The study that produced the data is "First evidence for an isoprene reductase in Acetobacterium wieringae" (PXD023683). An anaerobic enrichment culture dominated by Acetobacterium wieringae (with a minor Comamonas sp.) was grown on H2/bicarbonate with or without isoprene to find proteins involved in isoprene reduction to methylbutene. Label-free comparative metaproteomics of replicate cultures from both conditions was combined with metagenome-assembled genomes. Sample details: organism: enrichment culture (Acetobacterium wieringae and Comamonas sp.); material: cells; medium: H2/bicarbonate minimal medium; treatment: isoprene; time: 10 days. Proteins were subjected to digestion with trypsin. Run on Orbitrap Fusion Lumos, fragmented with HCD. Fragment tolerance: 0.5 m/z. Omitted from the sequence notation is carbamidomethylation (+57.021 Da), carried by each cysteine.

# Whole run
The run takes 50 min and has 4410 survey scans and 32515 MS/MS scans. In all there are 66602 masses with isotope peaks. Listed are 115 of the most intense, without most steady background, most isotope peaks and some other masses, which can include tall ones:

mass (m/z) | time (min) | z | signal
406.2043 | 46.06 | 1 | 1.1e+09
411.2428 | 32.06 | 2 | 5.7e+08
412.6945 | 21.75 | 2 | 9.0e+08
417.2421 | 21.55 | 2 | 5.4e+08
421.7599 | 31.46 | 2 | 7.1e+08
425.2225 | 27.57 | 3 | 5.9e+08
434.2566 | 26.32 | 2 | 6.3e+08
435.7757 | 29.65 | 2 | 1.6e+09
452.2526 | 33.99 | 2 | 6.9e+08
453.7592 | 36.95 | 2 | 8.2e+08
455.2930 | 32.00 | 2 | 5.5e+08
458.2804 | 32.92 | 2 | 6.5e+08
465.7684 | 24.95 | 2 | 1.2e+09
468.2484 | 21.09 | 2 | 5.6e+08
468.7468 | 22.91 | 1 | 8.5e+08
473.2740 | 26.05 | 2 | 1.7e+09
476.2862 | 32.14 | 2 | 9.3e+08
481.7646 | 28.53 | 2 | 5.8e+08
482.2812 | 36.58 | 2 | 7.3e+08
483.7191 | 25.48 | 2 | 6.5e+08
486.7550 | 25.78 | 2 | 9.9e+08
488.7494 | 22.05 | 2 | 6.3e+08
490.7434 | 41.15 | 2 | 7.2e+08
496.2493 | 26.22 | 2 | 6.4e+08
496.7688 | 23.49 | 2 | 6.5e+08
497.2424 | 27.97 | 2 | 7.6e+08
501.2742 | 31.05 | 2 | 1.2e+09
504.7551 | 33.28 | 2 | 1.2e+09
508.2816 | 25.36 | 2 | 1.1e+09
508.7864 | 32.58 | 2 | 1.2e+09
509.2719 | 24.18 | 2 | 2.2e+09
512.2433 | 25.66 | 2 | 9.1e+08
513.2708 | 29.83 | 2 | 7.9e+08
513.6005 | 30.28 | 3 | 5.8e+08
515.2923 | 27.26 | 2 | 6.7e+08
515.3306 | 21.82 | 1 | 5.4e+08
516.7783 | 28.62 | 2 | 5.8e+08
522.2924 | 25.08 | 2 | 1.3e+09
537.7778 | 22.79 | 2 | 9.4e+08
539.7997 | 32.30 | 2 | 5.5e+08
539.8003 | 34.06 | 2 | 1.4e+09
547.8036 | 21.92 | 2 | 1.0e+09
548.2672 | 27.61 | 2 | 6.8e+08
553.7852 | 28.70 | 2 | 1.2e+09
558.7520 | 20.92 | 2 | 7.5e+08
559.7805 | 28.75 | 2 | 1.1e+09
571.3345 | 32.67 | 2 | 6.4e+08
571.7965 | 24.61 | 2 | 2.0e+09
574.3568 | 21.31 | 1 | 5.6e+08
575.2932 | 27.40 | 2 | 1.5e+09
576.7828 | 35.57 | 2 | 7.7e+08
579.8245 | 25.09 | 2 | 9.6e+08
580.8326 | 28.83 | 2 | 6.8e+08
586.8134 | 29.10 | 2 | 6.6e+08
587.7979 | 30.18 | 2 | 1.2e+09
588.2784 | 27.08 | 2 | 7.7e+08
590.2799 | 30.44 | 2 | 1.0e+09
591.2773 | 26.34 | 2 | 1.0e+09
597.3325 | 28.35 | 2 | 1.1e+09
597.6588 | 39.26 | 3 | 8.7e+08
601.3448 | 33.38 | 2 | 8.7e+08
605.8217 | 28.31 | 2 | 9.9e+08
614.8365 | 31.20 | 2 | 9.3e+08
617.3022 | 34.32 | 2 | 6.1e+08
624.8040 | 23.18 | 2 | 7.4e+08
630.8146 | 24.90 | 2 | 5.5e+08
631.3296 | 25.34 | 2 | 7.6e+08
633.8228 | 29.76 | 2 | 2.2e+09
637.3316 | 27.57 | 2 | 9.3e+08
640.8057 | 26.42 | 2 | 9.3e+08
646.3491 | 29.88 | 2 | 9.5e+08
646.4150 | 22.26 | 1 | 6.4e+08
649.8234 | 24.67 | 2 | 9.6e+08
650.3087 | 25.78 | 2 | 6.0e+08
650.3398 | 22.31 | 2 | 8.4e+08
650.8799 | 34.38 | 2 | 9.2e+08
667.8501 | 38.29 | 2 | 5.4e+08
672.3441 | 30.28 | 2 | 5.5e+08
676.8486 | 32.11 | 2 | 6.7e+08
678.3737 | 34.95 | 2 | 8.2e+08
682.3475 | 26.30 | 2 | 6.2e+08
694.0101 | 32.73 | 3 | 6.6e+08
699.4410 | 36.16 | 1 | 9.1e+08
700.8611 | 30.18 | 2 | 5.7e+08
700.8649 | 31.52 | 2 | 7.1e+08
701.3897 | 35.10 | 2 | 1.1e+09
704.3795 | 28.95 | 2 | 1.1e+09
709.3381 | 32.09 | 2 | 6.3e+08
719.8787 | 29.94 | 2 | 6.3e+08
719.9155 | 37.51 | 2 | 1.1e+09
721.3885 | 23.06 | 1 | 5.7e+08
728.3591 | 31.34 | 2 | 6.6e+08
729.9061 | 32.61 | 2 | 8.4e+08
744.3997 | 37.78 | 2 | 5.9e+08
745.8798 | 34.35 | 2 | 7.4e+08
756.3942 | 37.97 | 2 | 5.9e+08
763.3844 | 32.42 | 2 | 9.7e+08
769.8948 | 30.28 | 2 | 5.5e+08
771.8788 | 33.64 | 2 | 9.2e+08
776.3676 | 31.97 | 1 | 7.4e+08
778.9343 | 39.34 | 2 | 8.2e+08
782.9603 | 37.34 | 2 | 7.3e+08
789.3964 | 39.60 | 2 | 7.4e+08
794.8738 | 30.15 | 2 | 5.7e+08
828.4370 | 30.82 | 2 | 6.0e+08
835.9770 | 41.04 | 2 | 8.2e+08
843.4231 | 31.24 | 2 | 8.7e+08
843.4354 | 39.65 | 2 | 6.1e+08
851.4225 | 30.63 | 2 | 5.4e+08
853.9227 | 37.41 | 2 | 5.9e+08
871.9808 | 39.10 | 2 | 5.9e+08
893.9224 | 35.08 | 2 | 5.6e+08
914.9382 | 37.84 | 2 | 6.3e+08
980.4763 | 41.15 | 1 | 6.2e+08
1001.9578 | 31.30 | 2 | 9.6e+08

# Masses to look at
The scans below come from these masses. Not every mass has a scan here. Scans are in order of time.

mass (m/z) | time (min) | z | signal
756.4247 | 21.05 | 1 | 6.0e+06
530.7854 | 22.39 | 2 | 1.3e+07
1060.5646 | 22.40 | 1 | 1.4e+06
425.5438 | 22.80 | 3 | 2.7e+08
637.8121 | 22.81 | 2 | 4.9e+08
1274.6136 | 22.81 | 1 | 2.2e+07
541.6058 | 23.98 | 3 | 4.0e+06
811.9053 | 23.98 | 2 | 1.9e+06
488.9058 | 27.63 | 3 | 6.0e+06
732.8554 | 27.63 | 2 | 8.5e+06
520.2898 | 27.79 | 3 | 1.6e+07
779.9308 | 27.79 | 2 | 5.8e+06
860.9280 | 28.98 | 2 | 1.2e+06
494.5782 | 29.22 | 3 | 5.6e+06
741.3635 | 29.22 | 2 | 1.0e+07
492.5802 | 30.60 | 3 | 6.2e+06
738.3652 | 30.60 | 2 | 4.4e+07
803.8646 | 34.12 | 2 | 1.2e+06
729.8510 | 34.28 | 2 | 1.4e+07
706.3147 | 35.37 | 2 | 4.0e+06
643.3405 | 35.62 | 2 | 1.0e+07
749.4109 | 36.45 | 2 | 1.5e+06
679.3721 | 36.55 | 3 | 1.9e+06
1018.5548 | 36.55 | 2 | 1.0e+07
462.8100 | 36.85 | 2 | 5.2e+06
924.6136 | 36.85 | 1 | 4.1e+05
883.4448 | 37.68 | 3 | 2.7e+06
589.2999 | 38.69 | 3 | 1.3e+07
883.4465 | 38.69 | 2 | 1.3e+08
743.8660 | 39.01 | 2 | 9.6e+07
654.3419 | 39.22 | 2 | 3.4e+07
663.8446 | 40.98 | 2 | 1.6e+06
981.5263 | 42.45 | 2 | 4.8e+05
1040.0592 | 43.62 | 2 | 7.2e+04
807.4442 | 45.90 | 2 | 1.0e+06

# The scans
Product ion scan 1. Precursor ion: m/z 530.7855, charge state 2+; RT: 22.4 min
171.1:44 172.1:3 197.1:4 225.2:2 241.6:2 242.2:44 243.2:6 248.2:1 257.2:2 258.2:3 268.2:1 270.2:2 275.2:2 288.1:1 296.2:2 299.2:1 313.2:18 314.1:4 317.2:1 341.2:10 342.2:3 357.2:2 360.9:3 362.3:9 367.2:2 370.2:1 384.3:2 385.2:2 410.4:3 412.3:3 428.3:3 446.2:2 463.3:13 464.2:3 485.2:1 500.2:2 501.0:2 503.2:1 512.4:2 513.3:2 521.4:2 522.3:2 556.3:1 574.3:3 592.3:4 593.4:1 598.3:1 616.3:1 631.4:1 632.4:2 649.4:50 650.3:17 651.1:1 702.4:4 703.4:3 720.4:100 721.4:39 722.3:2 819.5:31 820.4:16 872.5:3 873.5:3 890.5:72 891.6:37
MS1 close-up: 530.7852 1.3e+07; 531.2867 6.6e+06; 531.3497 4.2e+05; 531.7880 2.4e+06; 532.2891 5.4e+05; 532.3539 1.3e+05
Identified fragments: 275.2 is y2 +QK; 362.3 is y3 +S; 463.3 is y4 +T; 592.3 is y5 +E; 649.4 is y6 +G; 720.4 is y7 +A; 360.9 is y7^2; 819.5 is y8 +V; 410.4 is y8^2; 890.5 is y9 +A; 171.1 is b2 +AV; 242.2 is b3 +A; 341.2 is b4 +V; 412.3 is b5 +A; 257.2 is y2-H2O; 258.2 is y2-NH3; 574.3 is y5-H2O; 702.4 is y7-H2O; 872.5 is y9-H2O; 873.5 is y9-NH3; 313.2 is a4; 384.3 is a5; 464.2 is y4 M+1; 593.4 is y5 M+1; 650.3 is y6 M+1; 721.4 is y7 M+1; 820.4 is y8 M+1; 891.6 is y9 M+1
Peptide call: AVAVAGETSQK, 99%

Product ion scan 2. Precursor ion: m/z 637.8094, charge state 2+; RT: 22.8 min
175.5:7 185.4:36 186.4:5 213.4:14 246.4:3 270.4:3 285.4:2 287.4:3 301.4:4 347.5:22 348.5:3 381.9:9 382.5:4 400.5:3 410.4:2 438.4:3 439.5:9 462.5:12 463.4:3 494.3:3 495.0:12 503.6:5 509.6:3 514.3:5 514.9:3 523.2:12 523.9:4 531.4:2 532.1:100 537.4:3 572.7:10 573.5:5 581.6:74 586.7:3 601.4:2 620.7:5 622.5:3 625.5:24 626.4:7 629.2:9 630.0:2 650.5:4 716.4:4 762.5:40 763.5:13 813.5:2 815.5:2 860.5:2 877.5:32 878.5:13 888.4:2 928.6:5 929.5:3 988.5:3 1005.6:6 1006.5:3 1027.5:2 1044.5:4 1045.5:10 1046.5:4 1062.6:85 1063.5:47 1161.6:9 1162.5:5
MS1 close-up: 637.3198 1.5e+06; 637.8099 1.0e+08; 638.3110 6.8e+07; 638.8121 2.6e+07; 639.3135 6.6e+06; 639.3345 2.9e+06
Identified fragments: 175.5 is y1 +R; 246.4 is y2 +A; 347.5 is y3 +T; 462.5 is y4 +D; 625.5 is y5 +Y; 762.5 is y6 +H; 381.9 is y6^2; 877.5 is y7 +D; 439.5 is y7^2; 1005.6 is y8 +Q; 503.6 is y8^2; 1062.6 is y9 +G; 532.1 is y9^2; 1161.6 is y10 +V; 581.6 is y10^2; 213.4 is b2 +IV; 270.4 is b3 +G; 650.5 is b6 +QDH; 813.5 is b7 +Y; 928.6 is b8 +D; 860.5 is y7-NH3; 988.5 is y8-NH3; 1044.5 is y9-H2O; 1045.5 is y9-NH3; 572.7 is y10-H2O^2; 185.4 is a2; 622.5 is a6; 629.2 is precursor-H2O^2; 463.4 is y4 M+1; 626.4 is y5 M+1; 763.5 is y6 M+1; 878.5 is y7 M+1; 929.5 is b8 M+1; 1006.5 is y8 M+1; 1046.5 is y9-NH3 M+1; 1063.5 is y9 M+1; 1162.5 is y10 M+1
Peptide call: IVGQDHYDTAR, 99%

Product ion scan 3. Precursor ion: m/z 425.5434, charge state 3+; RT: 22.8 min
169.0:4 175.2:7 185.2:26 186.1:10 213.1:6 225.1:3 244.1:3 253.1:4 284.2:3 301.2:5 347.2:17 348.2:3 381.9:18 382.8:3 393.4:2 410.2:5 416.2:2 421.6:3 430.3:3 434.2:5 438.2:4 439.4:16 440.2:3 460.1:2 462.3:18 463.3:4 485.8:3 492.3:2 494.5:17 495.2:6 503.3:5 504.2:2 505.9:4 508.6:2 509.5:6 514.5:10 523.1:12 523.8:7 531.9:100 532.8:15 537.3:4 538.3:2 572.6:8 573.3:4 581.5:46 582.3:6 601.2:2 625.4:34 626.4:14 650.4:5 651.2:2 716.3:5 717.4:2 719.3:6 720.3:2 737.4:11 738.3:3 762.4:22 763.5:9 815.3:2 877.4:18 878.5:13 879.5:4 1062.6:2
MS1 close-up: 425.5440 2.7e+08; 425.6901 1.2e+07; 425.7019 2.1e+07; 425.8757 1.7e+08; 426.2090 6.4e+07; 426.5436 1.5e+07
Same neutral mass as scan 2, at another charge and at about the same time. Recurring here: that scan's y6, y6^2, y7, y7^2, y8^2, y9, y9^2 and y10^2.
Identified fragments: 175.2 is y1 +R; 347.2 is y3 +TA; 462.3 is y4 +D; 625.4 is y5 +Y; 762.4 is y6 +H; 381.9 is y6^2; 877.4 is y7 +D; 439.4 is y7^2; 503.3 is y8^2 +Q; 1062.6 is y9 +G; 531.9 is y9^2; 581.5 is y10^2 +V; 213.1 is b2 +IV; 650.4 is b6; 185.2 is a2; 463.3 is y4 M+1; 626.4 is y5 M+1; 651.2 is b6 M+1; 763.5 is y6 M+1; 878.5 is y7 M+1
Peptide call: IVGQDHYDTAR, 99%

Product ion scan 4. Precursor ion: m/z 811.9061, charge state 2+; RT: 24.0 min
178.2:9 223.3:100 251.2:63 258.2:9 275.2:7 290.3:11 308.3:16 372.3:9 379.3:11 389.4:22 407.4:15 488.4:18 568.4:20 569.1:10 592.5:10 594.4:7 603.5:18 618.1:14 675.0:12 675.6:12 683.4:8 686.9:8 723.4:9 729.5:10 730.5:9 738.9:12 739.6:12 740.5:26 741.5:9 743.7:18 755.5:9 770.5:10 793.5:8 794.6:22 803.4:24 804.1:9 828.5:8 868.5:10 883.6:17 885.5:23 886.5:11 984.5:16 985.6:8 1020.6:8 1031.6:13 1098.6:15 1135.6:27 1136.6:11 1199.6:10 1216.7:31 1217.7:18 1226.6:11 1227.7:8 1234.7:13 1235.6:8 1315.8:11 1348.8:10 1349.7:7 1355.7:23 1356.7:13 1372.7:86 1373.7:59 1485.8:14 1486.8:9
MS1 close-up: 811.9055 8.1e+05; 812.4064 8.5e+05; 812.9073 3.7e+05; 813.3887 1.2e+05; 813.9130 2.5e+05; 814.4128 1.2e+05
Identified fragments: 275.2 is y2 +QK; 488.4 is y4 +VN; 603.5 is y5 +D; 740.5 is y6 +H; 868.5 is y7 +Q; 1031.6 is y8 +Y; 1216.7 is y10 +GQ; 1315.8 is y11 +V; 1372.7 is y12 +G; 686.9 is y12^2; 1485.8 is y13 +I; 743.7 is y13^2; 251.2 is b2 +HI; 308.3 is b3 +G; 407.4 is b4 +V; 592.5 is b6 +GQ; 755.5 is b7 +Y; 883.6 is b8 +Q; 1020.6 is b9 +H; 1135.6 is b10 +D; 568.4 is b10^2; 1234.7 is b11 +V; 618.1 is b11^2; 1348.8 is b12 +N; 675.0 is b12^2; 258.2 is y2-NH3; 372.3 is y3-NH3; 723.4 is y6-NH3; 1199.6 is y10-NH3; 290.3 is b3-H2O; 223.3 is a2; 379.3 is a4; 389.4 is y3 or b4-H2O; 741.5 is y6 M+1; 1136.6 is b10 M+1; 1235.6 is b11 M+1; 1349.7 is b12 M+1; 1373.7 is y12 M+1; 1486.8 is y13 M+1
Peptide call: HIGVGQYQHDVNQK, 99%

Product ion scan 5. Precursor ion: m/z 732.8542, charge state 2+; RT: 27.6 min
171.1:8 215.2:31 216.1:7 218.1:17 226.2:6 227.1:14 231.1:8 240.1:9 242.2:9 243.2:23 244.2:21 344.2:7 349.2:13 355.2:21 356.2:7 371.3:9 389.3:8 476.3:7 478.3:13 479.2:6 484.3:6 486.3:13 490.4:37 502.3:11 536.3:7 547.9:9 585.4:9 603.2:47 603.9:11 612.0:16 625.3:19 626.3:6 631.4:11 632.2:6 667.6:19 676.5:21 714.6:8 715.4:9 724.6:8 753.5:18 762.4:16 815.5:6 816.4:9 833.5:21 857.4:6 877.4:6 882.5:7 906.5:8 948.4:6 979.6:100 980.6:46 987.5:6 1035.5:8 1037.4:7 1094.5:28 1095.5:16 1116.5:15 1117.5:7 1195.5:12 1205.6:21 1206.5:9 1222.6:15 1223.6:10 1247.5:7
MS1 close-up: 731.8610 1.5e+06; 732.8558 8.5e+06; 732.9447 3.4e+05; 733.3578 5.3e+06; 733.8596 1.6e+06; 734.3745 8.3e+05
Identified fragments: 218.1 is y2 +AK; 349.2 is y3 +M; 478.3 is y4 +E; 625.3 is y5 +F; 753.5 is y6 +K; 882.5 is y7 +E; 979.6 is y8 +P; 490.4 is y8^2; 1094.5 is y9 +D; 547.9 is y9^2; 1222.6 is y10 +Q; 612.0 is y10^2; 676.5 is y11^2 +E; 243.2 is b2 +LE; 371.3 is b3 +Q; 486.3 is b4 +D; 987.5 is b8; 1116.5 is b9 +E; 1247.5 is b10 +M; 1205.6 is y10-NH3; 226.2 is b2-NH3; 215.2 is a2; 626.3 is y5 M+1; 980.6 is y8 M+1; 1095.5 is y9 M+1; 1117.5 is b9 M+1; 1206.5 is y10-NH3 M+1; 1223.6 is y10 M+1
Peptide call: LEQDPEKFEMAK, 99%

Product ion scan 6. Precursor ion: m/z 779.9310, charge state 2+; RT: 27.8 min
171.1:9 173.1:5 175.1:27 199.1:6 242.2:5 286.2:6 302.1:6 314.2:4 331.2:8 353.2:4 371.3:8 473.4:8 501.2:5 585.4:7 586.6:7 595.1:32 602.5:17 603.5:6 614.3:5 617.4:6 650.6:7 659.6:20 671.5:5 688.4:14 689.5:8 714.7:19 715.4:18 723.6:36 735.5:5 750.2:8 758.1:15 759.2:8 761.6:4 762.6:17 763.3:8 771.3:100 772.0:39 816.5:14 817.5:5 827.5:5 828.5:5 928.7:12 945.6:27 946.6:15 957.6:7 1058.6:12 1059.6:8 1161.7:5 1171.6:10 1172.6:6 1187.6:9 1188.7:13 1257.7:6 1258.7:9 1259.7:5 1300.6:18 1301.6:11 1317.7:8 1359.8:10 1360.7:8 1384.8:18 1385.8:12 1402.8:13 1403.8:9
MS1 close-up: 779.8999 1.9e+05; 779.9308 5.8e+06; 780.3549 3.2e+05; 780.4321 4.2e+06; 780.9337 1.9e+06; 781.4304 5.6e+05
Identified fragments: 175.1 is y1 +R; 331.2 is y2 +R; 602.5 is y5 +SAL; 945.6 is y8 +TLE; 473.4 is y8^2; 1188.7 is y10 +NE; 595.1 is y10^2; 1317.7 is y11 +E; 659.6 is y11^2; 723.6 is y12^2 +K; 242.2 is b2 +IK; 371.3 is b3 +E; 614.3 is b5 +NE; 715.4 is b6 +T; 828.5 is b7 +L; 957.6 is b8 +E; 1384.8 is b12; 314.2 is y2-NH3; 585.4 is y5-NH3; 827.5 is y7-NH3; 1171.6 is y10-NH3; 1300.6 is y11-NH3; 714.7 is y12-H2O^2; 353.2 is b3-H2O; 771.3 is precursor-H2O^2; 603.5 is y5 M+1; 946.6 is y8 M+1; 1172.6 is y10-NH3 M+1; 1301.6 is y11-NH3 M+1; 1385.8 is b12 M+1
Peptide call: IKENETLESALRR, 99%

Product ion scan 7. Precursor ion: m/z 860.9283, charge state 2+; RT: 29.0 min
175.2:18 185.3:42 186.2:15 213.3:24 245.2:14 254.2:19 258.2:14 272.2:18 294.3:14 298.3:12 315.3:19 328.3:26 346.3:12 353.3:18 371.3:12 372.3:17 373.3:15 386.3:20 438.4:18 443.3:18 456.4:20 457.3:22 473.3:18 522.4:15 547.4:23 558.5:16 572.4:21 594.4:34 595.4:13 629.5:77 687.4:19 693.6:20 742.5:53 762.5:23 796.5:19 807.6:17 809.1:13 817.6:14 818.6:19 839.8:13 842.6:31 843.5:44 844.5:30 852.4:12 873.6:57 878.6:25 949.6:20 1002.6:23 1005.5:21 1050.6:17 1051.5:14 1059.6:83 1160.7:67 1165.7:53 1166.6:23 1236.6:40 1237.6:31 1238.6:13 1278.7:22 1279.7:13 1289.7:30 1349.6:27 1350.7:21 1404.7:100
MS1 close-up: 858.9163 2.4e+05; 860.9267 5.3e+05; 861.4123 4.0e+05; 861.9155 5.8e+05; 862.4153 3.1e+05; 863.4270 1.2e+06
Identified fragments: 438.4 is y3 +QYK; 594.4 is y5 +GV; 693.6 is y6 +V; 807.6 is y7 +N; 878.6 is y8 +A; 949.6 is y9 +A; 1050.6 is y10 +T; 1165.7 is y11 +D; 1278.7 is y12 +I; 315.3 is b3 +ANE; 443.3 is b4 +Q; 843.5 is b8; 298.3 is b3-NH3; 595.4 is y5 M+1; 844.5 is b8 M+1; 1279.7 is y12 M+1
Peptide call: ANEQIDTAANVGVQYK, 99%

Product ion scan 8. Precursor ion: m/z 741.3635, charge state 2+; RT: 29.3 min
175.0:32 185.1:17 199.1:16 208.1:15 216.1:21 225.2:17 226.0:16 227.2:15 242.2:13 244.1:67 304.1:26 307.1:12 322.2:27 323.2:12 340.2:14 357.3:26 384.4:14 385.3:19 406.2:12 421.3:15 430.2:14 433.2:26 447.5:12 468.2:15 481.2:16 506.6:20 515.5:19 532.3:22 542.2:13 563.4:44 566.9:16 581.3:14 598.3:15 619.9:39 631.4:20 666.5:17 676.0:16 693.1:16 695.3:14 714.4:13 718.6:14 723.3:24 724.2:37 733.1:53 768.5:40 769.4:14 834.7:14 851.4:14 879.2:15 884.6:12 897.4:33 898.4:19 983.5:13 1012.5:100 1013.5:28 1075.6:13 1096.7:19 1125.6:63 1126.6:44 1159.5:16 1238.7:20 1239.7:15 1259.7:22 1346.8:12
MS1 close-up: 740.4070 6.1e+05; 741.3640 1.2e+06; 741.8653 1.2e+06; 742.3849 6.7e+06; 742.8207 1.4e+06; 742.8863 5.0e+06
Identified fragments: 175.0 is y1 +R; 304.1 is y2 +E; 433.2 is y3 +E; 532.3 is y4 +V; 631.4 is y5 +V; 768.5 is y6 +H; 897.4 is y7 +E; 1012.5 is y8 +D; 1125.6 is y9 +L; 563.4 is y9^2; 1238.7 is y10 +L; 619.9 is y10^2; 244.1 is b2 +NE; 357.3 is b3 +L; 714.4 is b6 +LDE; 851.4 is b7 +H; 340.2 is b3-NH3; 216.1 is a2; 769.4 is y6 M+1; 898.4 is y7 M+1; 1013.5 is y8 M+1; 1126.6 is y9 M+1; 1239.7 is y10 M+1
Peptide call: NELLDEHVVEER, 99%

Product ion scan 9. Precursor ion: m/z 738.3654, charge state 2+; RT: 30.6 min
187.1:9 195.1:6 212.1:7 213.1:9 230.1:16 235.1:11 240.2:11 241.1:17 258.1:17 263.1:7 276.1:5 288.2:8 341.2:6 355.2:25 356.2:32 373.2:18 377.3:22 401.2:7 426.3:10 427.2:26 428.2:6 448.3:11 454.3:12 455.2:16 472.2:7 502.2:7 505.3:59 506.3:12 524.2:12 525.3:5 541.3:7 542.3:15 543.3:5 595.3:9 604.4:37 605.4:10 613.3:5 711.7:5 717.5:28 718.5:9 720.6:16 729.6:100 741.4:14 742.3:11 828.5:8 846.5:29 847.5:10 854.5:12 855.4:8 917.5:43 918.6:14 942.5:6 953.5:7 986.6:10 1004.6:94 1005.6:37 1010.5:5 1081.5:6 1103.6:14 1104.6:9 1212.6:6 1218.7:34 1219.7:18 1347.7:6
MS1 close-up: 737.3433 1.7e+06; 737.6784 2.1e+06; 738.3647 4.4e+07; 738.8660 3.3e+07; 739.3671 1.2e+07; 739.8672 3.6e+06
Identified fragments: 276.1 is y2 +EK; 377.3 is y3 +T; 448.3 is y4 +A; 505.3 is y5 +G; 604.4 is y6 +V; 717.5 is y7 +I; 846.5 is y8 +E; 917.5 is y9 +A; 1004.6 is y10 +S; 1103.6 is y11 +V; 1218.7 is y12 +D; 1347.7 is y13 +E; 258.1 is b2 +QE; 373.2 is b3 +D; 472.2 is b4 +V; 828.5 is y8-H2O; 986.6 is y10-H2O; 240.2 is b2-H2O; 241.1 is b2-NH3; 355.2 is b3-H2O; 356.2 is b3-NH3; 454.3 is b4-H2O; 455.2 is b4-NH3; 541.3 is b5-H2O; 542.3 is b5-NH3; 613.3 is b6-NH3; 741.4 is b7-H2O; 854.5 is b8-H2O; 953.5 is b9-H2O; 1010.5 is b10-H2O; 1081.5 is b11-H2O; 230.1 is a2; 729.6 is precursor-H2O^2; 506.3 is y5 M+1; 543.3 is b5-NH3 M+1; 605.4 is y6 M+1; 718.5 is y7 M+1; 847.5 is y8 M+1; 918.6 is y9 M+1; 1005.6 is y10 M+1; 1104.6 is y11 M+1; 1219.7 is y12 M+1
Peptide call: QEDVSAEIVGATEK, 99%

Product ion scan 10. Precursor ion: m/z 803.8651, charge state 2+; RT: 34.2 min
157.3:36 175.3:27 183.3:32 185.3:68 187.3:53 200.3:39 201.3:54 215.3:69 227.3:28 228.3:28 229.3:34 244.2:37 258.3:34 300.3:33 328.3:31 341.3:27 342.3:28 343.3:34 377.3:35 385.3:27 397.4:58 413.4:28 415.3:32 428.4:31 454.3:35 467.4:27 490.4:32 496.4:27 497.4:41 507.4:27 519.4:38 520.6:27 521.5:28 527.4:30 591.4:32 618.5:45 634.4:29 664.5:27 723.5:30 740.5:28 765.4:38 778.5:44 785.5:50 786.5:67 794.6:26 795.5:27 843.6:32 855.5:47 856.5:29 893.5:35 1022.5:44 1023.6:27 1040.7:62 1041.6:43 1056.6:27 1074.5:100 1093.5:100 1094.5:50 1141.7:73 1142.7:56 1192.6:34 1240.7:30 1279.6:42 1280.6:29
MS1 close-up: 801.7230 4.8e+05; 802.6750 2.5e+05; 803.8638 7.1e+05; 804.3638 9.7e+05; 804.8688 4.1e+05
Identified fragments: 519.4 is y4; 634.4 is y5 +D; 778.5 is y7 +GS; 893.5 is y8 +D; 1022.5 is y9 +E; 1093.5 is y10 +A; 1192.6 is y11 +V; 1279.6 is y12 +S; 215.3 is b2 +DV; 328.3 is b3 +L; 415.3 is b4 +S; 397.4 is b4-H2O; 496.4 is b5-H2O; 187.3 is a2; 300.3 is a3; 1023.6 is y9 M+1; 1094.5 is y10 M+1; 1280.6 is y12 M+1
Peptide call: DVLSVAEDGSDGWEK, 99%

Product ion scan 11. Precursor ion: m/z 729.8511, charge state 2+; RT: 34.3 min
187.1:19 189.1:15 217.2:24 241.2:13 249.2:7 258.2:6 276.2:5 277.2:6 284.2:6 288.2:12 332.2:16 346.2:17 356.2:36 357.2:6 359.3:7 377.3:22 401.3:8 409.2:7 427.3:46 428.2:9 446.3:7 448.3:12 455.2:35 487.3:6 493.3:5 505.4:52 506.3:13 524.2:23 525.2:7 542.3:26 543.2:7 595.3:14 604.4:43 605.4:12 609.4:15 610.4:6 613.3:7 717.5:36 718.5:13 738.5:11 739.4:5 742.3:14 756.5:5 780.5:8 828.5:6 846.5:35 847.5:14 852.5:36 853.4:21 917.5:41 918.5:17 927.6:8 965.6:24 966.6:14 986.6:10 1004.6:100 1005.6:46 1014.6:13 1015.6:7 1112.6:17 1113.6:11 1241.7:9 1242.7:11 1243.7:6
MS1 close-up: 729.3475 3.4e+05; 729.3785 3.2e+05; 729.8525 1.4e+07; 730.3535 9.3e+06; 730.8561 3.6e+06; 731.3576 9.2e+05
Compared with scan 9, this peptide measures about 17.03 Da lighter. Recurring here: scan 9's y3, y4, y5, y6, y7, y8, y9 and y10. Moved by the same mass: scan 9's b2 to 241.2, b3 to 356.2, b4 to 455.2.
Identified fragments: 276.2 is y2 +EK; 377.3 is y3 +T; 448.3 is y4 +A; 505.4 is y5 +G; 604.4 is y6 +V; 717.5 is y7 +I; 846.5 is y8 +E; 917.5 is y9 +A; 1004.6 is y10 +S; 241.2 is b2 +[Gln->pyro-Glu]-QE; 356.2 is b3 +D; 455.2 is b4 +V; 542.3 is b5 +S; 613.3 is b6 +A; 742.3 is b7 +E; 258.2 is y2-H2O; 487.3 is y5-H2O; 828.5 is y8-H2O; 986.6 is y10-H2O; 524.2 is b5-H2O; 595.3 is b6-H2O; 427.3 is a4; 357.2 is b3 M+1; 506.3 is y5 M+1; 543.2 is b5 M+1; 605.4 is y6 M+1; 718.5 is y7 M+1; 847.5 is y8 M+1; 918.5 is y9 M+1; 1005.6 is y10 M+1
Peptide call: [Gln->pyro-Glu]-QEDVSAEIVGATEK, 99%

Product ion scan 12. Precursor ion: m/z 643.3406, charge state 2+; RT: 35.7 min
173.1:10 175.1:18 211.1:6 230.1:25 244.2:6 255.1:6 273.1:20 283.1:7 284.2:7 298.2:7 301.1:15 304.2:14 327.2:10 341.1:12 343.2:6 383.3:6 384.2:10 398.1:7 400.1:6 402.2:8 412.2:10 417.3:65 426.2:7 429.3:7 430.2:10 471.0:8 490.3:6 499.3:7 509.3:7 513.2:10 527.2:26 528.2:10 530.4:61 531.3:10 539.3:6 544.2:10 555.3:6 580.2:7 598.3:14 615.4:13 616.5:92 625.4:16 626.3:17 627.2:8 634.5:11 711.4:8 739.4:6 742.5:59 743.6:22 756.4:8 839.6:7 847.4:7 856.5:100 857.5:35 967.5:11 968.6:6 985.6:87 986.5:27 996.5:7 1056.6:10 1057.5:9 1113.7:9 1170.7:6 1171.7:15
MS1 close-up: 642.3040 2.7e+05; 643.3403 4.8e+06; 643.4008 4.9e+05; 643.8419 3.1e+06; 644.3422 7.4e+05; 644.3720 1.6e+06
Identified fragments: none
Peptide call: no confident match

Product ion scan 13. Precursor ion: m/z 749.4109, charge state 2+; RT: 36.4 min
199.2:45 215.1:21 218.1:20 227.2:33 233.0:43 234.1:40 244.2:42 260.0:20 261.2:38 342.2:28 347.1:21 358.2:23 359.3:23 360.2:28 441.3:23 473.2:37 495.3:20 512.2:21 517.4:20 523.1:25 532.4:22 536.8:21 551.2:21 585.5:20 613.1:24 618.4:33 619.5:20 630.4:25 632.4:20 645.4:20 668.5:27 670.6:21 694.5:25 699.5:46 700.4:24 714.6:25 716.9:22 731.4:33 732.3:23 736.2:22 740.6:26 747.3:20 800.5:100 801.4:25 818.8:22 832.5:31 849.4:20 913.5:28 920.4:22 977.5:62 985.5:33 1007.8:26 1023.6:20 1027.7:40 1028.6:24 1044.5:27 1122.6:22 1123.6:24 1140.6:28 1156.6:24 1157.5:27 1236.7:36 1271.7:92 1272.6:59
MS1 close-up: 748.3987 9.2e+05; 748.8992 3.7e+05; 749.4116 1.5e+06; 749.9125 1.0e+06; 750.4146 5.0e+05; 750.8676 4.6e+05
Identified fragments: 244.2 is y2 +PK; 358.2 is y3 +N; 473.2 is y4 +D; 699.5 is y6 +LL; 800.5 is y7 +T; 913.5 is y8 +L; 1027.7 is y9 +N; 1156.6 is y10 +E; 1271.7 is y11 +D; 227.2 is b2 +LL; 342.2 is b3 +D; 1140.6 is b10; 1122.6 is b10-H2O; 1123.6 is b10-NH3; 1236.7 is b11-H2O; 199.2 is a2; 740.6 is precursor-H2O^2; 700.4 is y6 M+1; 801.4 is y7 M+1; 1028.6 is y9 M+1; 1272.6 is y11 M+1
Peptide call: LLDENLTLLDNPK, 99%

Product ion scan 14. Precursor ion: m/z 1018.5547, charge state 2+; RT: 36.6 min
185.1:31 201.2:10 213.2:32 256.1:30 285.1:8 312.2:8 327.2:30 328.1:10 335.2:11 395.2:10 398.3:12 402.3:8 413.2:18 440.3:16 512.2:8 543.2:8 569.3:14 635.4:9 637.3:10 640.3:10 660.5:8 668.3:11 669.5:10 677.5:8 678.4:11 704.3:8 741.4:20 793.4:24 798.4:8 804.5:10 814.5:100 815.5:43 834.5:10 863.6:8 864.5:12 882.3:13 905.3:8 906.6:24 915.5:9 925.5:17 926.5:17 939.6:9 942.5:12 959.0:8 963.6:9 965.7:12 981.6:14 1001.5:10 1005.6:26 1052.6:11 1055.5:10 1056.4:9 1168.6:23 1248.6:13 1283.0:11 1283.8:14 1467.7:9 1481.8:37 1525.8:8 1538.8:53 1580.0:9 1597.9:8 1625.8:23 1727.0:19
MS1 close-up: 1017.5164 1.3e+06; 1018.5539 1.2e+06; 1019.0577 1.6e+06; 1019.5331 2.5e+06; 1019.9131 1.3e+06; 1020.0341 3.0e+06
Identified fragments: 402.3 is y4; 660.5 is y6 +EE; 814.5 is y8 +PG; 942.5 is y9 +Q; 1055.5 is y10 +L; 1168.6 is y11 +L; 1525.8 is y14 +ENN; 926.5 is y18^2; 185.1 is b2 +AI; 256.1 is b3 +A; 327.2 is b4 +A; 440.3 is b5 +L; 640.3 is b7 +AE; 981.6 is b10 +NNL; 285.1 is y3-H2O; 925.5 is y9-NH3; 963.6 is b10-H2O; 815.5 is y8 M+1
Peptide call: AIAALAENNLLQPGEEVGVK, 99%

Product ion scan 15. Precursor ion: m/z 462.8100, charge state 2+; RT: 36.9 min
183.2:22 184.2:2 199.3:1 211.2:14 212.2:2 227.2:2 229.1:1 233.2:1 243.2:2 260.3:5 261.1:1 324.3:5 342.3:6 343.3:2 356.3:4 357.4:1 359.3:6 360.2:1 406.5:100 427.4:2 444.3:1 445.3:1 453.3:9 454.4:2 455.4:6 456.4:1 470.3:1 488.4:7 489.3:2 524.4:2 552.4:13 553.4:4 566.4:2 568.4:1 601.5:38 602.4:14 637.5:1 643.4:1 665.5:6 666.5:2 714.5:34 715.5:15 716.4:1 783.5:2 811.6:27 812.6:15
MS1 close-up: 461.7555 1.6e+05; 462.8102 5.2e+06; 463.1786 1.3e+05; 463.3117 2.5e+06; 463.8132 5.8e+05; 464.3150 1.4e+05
Identified fragments: 260.3 is y2 +IK; 359.3 is y3 +V; 488.4 is y4 +E; 601.5 is y5 +I; 714.5 is y6 +I; 811.6 is y7 +P; 406.5 is y7^2; 211.2 is b2 +LP; 324.3 is b3 +I; 665.5 is b6 +IEV; 342.3 is y3-NH3; 183.2 is a2; 360.2 is y3 M+1; 489.3 is y4 M+1; 602.4 is y5 M+1; 666.5 is b6 M+1; 715.5 is y6 M+1; 812.6 is y7 M+1
Peptide call: LPIIEVIK, 99%

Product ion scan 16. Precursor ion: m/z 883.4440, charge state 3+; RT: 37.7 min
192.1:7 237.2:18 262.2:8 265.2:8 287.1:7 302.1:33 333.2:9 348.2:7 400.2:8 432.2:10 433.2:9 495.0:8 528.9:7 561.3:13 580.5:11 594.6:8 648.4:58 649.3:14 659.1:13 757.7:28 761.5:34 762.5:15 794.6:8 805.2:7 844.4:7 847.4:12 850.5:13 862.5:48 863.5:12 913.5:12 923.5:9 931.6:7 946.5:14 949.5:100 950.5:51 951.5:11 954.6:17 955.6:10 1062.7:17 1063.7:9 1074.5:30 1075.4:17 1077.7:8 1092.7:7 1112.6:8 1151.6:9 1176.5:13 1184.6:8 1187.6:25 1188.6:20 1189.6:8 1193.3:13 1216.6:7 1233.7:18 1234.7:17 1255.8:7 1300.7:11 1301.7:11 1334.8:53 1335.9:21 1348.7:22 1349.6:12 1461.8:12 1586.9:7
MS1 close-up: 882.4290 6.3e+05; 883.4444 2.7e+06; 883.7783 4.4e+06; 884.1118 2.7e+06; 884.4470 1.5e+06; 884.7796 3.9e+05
Identified fragments: 262.2 is y2 +SR; 333.2 is y3 +A; 432.2 is y4 +V; 561.3 is y5 +E; 648.4 is y6 +S; 761.5 is y7 +L; 862.5 is y8 +T; 949.5 is y9 +S; 1062.7 is y10 +L; 1176.5 is y11 +N; 1233.7 is y12 +G; 1348.7 is y13 +D; 1461.8 is y14 +I; 1077.7 is y22^2; 265.2 is b2 +YT; 847.4 is b8; 946.5 is b9 +V; 1074.5 is b11 +GA; 1187.6 is b12 +I; 594.6 is b12^2; 1300.7 is b13 +I; 1586.9 is b16 +DGN; 850.5 is b17^2 +L; 844.4 is y8-H2O; 931.6 is y9-H2O; 1216.6 is y12-NH3; 348.2 is b3-H2O; 237.2 is a2; 649.3 is y6 M+1; 762.5 is y7 M+1; 863.5 is y8 M+1; 950.5 is y9 M+1; 1063.7 is y10 M+1; 1075.4 is b11 M+1; 1188.6 is b12 M+1; 1234.7 is y12 M+1; 1301.7 is b13 M+1; 1349.6 is y13 M+1
Peptide call: YTTEGASHVGAIIDGNLSTLSEVASR, 99%

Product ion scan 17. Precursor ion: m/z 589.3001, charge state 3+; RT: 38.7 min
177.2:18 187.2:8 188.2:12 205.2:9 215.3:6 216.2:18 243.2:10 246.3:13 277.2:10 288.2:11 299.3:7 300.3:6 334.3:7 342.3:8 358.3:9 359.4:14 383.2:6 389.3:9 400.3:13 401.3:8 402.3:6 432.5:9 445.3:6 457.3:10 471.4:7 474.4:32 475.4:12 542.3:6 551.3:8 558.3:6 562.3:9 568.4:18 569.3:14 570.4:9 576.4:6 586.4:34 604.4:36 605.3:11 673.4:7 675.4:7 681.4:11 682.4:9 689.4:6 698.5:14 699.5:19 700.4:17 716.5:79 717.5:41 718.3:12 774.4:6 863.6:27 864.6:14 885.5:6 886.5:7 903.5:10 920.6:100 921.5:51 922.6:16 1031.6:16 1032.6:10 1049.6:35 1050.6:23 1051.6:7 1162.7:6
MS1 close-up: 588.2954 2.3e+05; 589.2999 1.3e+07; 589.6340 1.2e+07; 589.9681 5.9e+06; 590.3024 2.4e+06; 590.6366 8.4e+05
Identified fragments: 246.3 is y2 +VK; 359.4 is y3 +L; 474.4 is y4 +D; 716.5 is y6 +EI; 863.6 is y7 +F; 432.5 is y7^2; 920.6 is y8 +G; 1049.6 is y9 +E; 216.2 is b2 +NT; 604.4 is b6; 903.5 is b9 +IEG; 342.3 is y3-NH3; 698.5 is y6-H2O; 1031.6 is y9-H2O; 299.3 is b3-H2O; 400.3 is b4-H2O; 586.4 is b6-H2O; 885.5 is b9-H2O; 886.5 is b9-NH3; 188.2 is a2; 576.4 is a6; 689.4 is a7; 457.3 is b5-H2O or y4-NH3; 699.5 is b7-H2O or y6-NH3; 605.3 is b6 M+1; 864.6 is y7 M+1; 921.5 is y8 M+1; 1032.6 is y9-H2O M+1
Peptide call: NTTTGEIEGFEIDLVK, 99%

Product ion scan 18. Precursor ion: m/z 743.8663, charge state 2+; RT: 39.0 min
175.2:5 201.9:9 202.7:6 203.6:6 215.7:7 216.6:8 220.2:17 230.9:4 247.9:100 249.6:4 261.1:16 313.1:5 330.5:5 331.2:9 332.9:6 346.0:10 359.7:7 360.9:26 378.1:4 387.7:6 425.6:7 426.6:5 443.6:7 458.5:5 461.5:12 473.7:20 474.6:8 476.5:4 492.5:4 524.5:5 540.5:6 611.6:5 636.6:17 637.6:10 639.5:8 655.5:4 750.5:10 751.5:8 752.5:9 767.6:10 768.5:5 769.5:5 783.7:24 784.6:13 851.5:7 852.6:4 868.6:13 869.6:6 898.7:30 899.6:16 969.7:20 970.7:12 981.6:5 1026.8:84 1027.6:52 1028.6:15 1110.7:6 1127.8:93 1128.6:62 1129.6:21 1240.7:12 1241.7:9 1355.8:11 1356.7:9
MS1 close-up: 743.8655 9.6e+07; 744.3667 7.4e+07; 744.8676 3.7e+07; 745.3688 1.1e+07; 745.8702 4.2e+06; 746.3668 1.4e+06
Identified fragments: 473.7 is y4; 636.6 is y5 +Y; 783.7 is y6 +F; 898.7 is y7 +D; 969.7 is y8 +A; 1026.8 is y9 +G; 1127.8 is y10 +T; 1240.7 is y11 +I; 1355.8 is y12 +D; 461.5 is b4; 851.5 is b8; 443.6 is b4-H2O; 474.6 is y4 M+1; 784.6 is y6 M+1; 852.6 is b8 M+1; 899.6 is y7 M+1; 970.7 is y8 M+1; 1027.6 is y9 M+1; 1241.7 is y11 M+1; 1356.7 is y12 M+1
Peptide call: MDITGADFYNVLK, 99%

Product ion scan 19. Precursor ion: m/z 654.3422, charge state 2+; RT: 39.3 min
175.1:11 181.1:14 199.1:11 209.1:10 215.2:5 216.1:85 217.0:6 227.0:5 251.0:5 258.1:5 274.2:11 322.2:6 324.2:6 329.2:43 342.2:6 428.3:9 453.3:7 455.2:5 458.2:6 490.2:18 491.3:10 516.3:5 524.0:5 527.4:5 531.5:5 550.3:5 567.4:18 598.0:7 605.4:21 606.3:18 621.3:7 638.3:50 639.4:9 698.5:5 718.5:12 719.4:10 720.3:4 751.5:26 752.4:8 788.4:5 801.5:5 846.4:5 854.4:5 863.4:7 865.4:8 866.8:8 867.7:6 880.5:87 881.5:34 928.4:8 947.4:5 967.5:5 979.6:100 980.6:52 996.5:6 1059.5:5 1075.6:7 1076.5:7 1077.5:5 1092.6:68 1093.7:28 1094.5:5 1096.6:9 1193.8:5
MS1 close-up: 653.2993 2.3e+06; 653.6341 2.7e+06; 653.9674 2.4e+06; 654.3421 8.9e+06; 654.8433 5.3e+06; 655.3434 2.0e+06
Identified fragments: 175.1 is y1 +R; 322.2 is y2 +F; 453.3 is y3 +M; 567.4 is y4 +N; 638.3 is y5 +A; 751.5 is y6 +I; 880.5 is y7 +E; 979.6 is y8 +V; 490.2 is y8^2; 1092.6 is y9 +I; 216.1 is b2 +SQ; 329.2 is b3 +I; 428.3 is b4 +V; 550.3 is y4-NH3; 621.3 is y5-NH3; 863.4 is y7-NH3; 1075.6 is y9-NH3; 199.1 is b2-NH3; 639.4 is y5 M+1; 752.4 is y6 M+1; 881.5 is y7 M+1; 980.6 is y8 M+1; 1093.7 is y9 M+1
Peptide call: SQIVEIANMFR, 99%

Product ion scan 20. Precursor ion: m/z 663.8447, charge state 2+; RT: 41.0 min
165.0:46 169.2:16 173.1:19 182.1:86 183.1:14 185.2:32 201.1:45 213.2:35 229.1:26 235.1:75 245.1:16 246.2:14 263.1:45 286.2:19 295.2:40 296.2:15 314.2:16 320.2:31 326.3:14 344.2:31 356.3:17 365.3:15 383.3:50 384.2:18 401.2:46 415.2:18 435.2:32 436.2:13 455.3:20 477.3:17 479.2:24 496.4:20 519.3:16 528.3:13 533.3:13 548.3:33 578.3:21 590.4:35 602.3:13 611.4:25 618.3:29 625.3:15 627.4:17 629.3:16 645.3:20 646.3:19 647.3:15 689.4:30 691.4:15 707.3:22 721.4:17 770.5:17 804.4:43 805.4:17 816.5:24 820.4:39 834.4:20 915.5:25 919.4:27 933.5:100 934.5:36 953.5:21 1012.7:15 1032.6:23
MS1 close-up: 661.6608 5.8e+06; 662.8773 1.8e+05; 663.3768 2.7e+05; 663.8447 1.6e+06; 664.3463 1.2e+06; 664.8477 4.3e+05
Identified fragments: 182.1 is y1 +Y; 295.2 is y2 +I; 213.2 is b2 +VL; 326.3 is b3 +L; 455.3 is b4 +E; 618.3 is b5 +Y; 689.4 is b6 +A; 804.4 is b7 +D; 933.5 is b8 +E; 1032.6 is b9 +V; 691.4 is y6-H2O; 915.5 is b8-H2O; 185.2 is a2; 805.4 is b7 M+1; 934.5 is b8 M+1
Peptide call: VLLEYADEVIY, 99%

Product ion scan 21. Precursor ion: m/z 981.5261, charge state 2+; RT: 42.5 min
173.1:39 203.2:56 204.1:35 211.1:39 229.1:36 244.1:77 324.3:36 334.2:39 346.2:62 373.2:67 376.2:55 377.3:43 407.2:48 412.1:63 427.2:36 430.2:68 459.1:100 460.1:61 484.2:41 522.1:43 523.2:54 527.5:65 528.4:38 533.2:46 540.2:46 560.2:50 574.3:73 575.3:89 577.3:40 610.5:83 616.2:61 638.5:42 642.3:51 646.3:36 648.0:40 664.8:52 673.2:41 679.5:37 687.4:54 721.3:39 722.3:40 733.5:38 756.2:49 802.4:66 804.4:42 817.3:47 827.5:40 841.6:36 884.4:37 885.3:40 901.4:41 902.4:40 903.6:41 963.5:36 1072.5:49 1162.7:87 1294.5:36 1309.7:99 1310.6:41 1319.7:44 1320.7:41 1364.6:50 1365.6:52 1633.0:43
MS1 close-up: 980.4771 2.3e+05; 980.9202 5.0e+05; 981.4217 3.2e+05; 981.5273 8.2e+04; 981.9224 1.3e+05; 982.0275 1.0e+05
Identified fragments: 533.2 is y5; 646.3 is y6 +I; 733.5 is y7 +S; 903.6 is y9 +AV; 1162.7 is y12 +GSD; 1309.7 is y13 +F; 1633.0 is y16 +PLI; 427.2 is b4; 540.2 is b5 +L; 1310.6 is y13 M+1
Peptide call: TDIPLIFGSDAVSISEIGK, 90%

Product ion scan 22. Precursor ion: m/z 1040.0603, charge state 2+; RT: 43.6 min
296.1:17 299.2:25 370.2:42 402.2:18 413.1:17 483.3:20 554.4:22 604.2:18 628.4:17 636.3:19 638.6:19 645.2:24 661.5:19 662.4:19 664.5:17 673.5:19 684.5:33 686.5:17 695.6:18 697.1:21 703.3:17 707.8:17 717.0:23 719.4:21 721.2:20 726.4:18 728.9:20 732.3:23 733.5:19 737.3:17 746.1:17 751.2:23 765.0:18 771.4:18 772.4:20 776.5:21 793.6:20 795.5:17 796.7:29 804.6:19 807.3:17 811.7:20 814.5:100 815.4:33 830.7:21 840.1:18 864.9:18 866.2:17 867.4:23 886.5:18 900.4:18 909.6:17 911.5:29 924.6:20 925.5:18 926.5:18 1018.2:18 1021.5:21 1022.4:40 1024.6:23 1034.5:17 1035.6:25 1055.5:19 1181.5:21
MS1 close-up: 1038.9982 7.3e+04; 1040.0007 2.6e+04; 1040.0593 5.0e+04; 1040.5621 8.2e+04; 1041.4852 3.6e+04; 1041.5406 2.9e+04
Compared with scan 14, the neutral mass is about 43.01 Da heavier. The peaks in common include that scan's y4, y8 and y10. Moved by the same mass: that scan's b3 to 299.2, b4 to 370.2, b5 to 483.3, b10 to 1024.6.
Identified fragments: 402.2 is y4; 814.5 is y8; 1055.5 is y10 +LQ; 299.2 is b3 +[Carbamyl]-AIA; 370.2 is b4 +A; 483.3 is b5 +L; 554.4 is b6 +A; 911.5 is b9 +ENN; 1024.6 is b10 +L; 924.6 is y9-H2O; 815.4 is y8 M+1
Peptide call: [Carbamyl]-AIAALAENNLLQPGEEVGVK, 90%

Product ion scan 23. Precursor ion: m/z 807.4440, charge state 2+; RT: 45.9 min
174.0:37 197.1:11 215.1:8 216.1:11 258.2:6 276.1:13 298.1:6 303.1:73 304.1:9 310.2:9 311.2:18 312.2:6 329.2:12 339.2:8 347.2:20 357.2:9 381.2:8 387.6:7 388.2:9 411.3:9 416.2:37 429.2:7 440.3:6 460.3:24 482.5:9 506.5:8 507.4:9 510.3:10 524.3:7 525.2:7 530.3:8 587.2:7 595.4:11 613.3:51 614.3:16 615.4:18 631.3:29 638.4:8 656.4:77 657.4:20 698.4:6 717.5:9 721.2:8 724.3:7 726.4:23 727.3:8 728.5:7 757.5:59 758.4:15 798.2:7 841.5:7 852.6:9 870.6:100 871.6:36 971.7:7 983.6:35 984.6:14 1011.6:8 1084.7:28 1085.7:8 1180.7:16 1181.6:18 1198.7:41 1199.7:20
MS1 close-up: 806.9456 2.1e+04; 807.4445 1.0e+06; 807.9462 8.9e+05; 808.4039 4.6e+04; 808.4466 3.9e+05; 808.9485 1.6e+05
Identified fragments: 276.1 is y2 +EK; 347.2 is y3 +A; 460.3 is y4 +L; 656.4 is y6 +PV; 757.5 is y7 +T; 870.6 is y8 +L; 983.6 is y9 +I; 1084.7 is y10 +T; 1198.7 is y11 +N; 721.2 is y13^2 +EI; 174.0 is b1 +[Acetyl]-M; 303.1 is b2 +E; 416.2 is b3 +I; 530.3 is b4 +N; 631.3 is b5 +T; 258.2 is y2-H2O; 329.2 is y3-H2O; 638.4 is y6-H2O; 852.6 is y8-H2O; 1180.7 is y11-H2O; 1181.6 is y11-NH3; 613.3 is b5-H2O; 726.4 is b6-H2O; 388.2 is a3; 657.4 is y6 M+1; 758.4 is y7 M+1; 871.6 is y8 M+1; 984.6 is y9 M+1; 1085.7 is y10 M+1; 1199.7 is y11 M+1
Peptide call: [Acetyl]-MEINTILTPVLAEK, 99%

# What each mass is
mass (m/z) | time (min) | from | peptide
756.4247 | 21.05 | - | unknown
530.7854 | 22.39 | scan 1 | AVAVAGETSQK
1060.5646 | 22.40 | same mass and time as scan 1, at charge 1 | AVAVAGETSQK
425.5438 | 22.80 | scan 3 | IVGQDHYDTAR
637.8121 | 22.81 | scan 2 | IVGQDHYDTAR
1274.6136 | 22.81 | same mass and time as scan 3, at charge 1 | IVGQDHYDTAR
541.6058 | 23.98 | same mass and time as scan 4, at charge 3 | HIGVGQYQHDVNQK
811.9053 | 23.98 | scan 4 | HIGVGQYQHDVNQK
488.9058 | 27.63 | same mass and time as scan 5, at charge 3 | LEQDPEKFEMAK
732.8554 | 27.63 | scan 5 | LEQDPEKFEMAK
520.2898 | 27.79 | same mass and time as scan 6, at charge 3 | IKENETLESALRR
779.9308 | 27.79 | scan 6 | IKENETLESALRR
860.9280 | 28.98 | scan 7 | ANEQIDTAANVGVQYK
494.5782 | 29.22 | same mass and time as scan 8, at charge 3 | NELLDEHVVEER
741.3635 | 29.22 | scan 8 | NELLDEHVVEER
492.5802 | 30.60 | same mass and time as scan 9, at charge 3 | QEDVSAEIVGATEK
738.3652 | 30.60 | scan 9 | QEDVSAEIVGATEK
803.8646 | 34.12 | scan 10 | DVLSVAEDGSDGWEK
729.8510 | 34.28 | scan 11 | [Gln->pyro-Glu]-QEDVSAEIVGATEK
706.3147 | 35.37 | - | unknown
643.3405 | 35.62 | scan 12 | unknown
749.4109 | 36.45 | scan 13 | LLDENLTLLDNPK
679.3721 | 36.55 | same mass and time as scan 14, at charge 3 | AIAALAENNLLQPGEEVGVK
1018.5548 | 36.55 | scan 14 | AIAALAENNLLQPGEEVGVK
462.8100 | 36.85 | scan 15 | LPIIEVIK
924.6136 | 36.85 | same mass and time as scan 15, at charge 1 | LPIIEVIK
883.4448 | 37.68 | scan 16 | YTTEGASHVGAIIDGNLSTLSEVASR
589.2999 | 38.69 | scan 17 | NTTTGEIEGFEIDLVK
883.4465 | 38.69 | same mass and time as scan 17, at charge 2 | NTTTGEIEGFEIDLVK
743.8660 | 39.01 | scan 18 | MDITGADFYNVLK
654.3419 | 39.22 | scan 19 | SQIVEIANMFR
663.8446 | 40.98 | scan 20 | VLLEYADEVIY
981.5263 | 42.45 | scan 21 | TDIPLIFGSDAVSISEIGK
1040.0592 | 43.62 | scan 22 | [Carbamyl]-AIAALAENNLLQPGEEVGVK
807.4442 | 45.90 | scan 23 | [Acetyl]-MEINTILTPVLAEK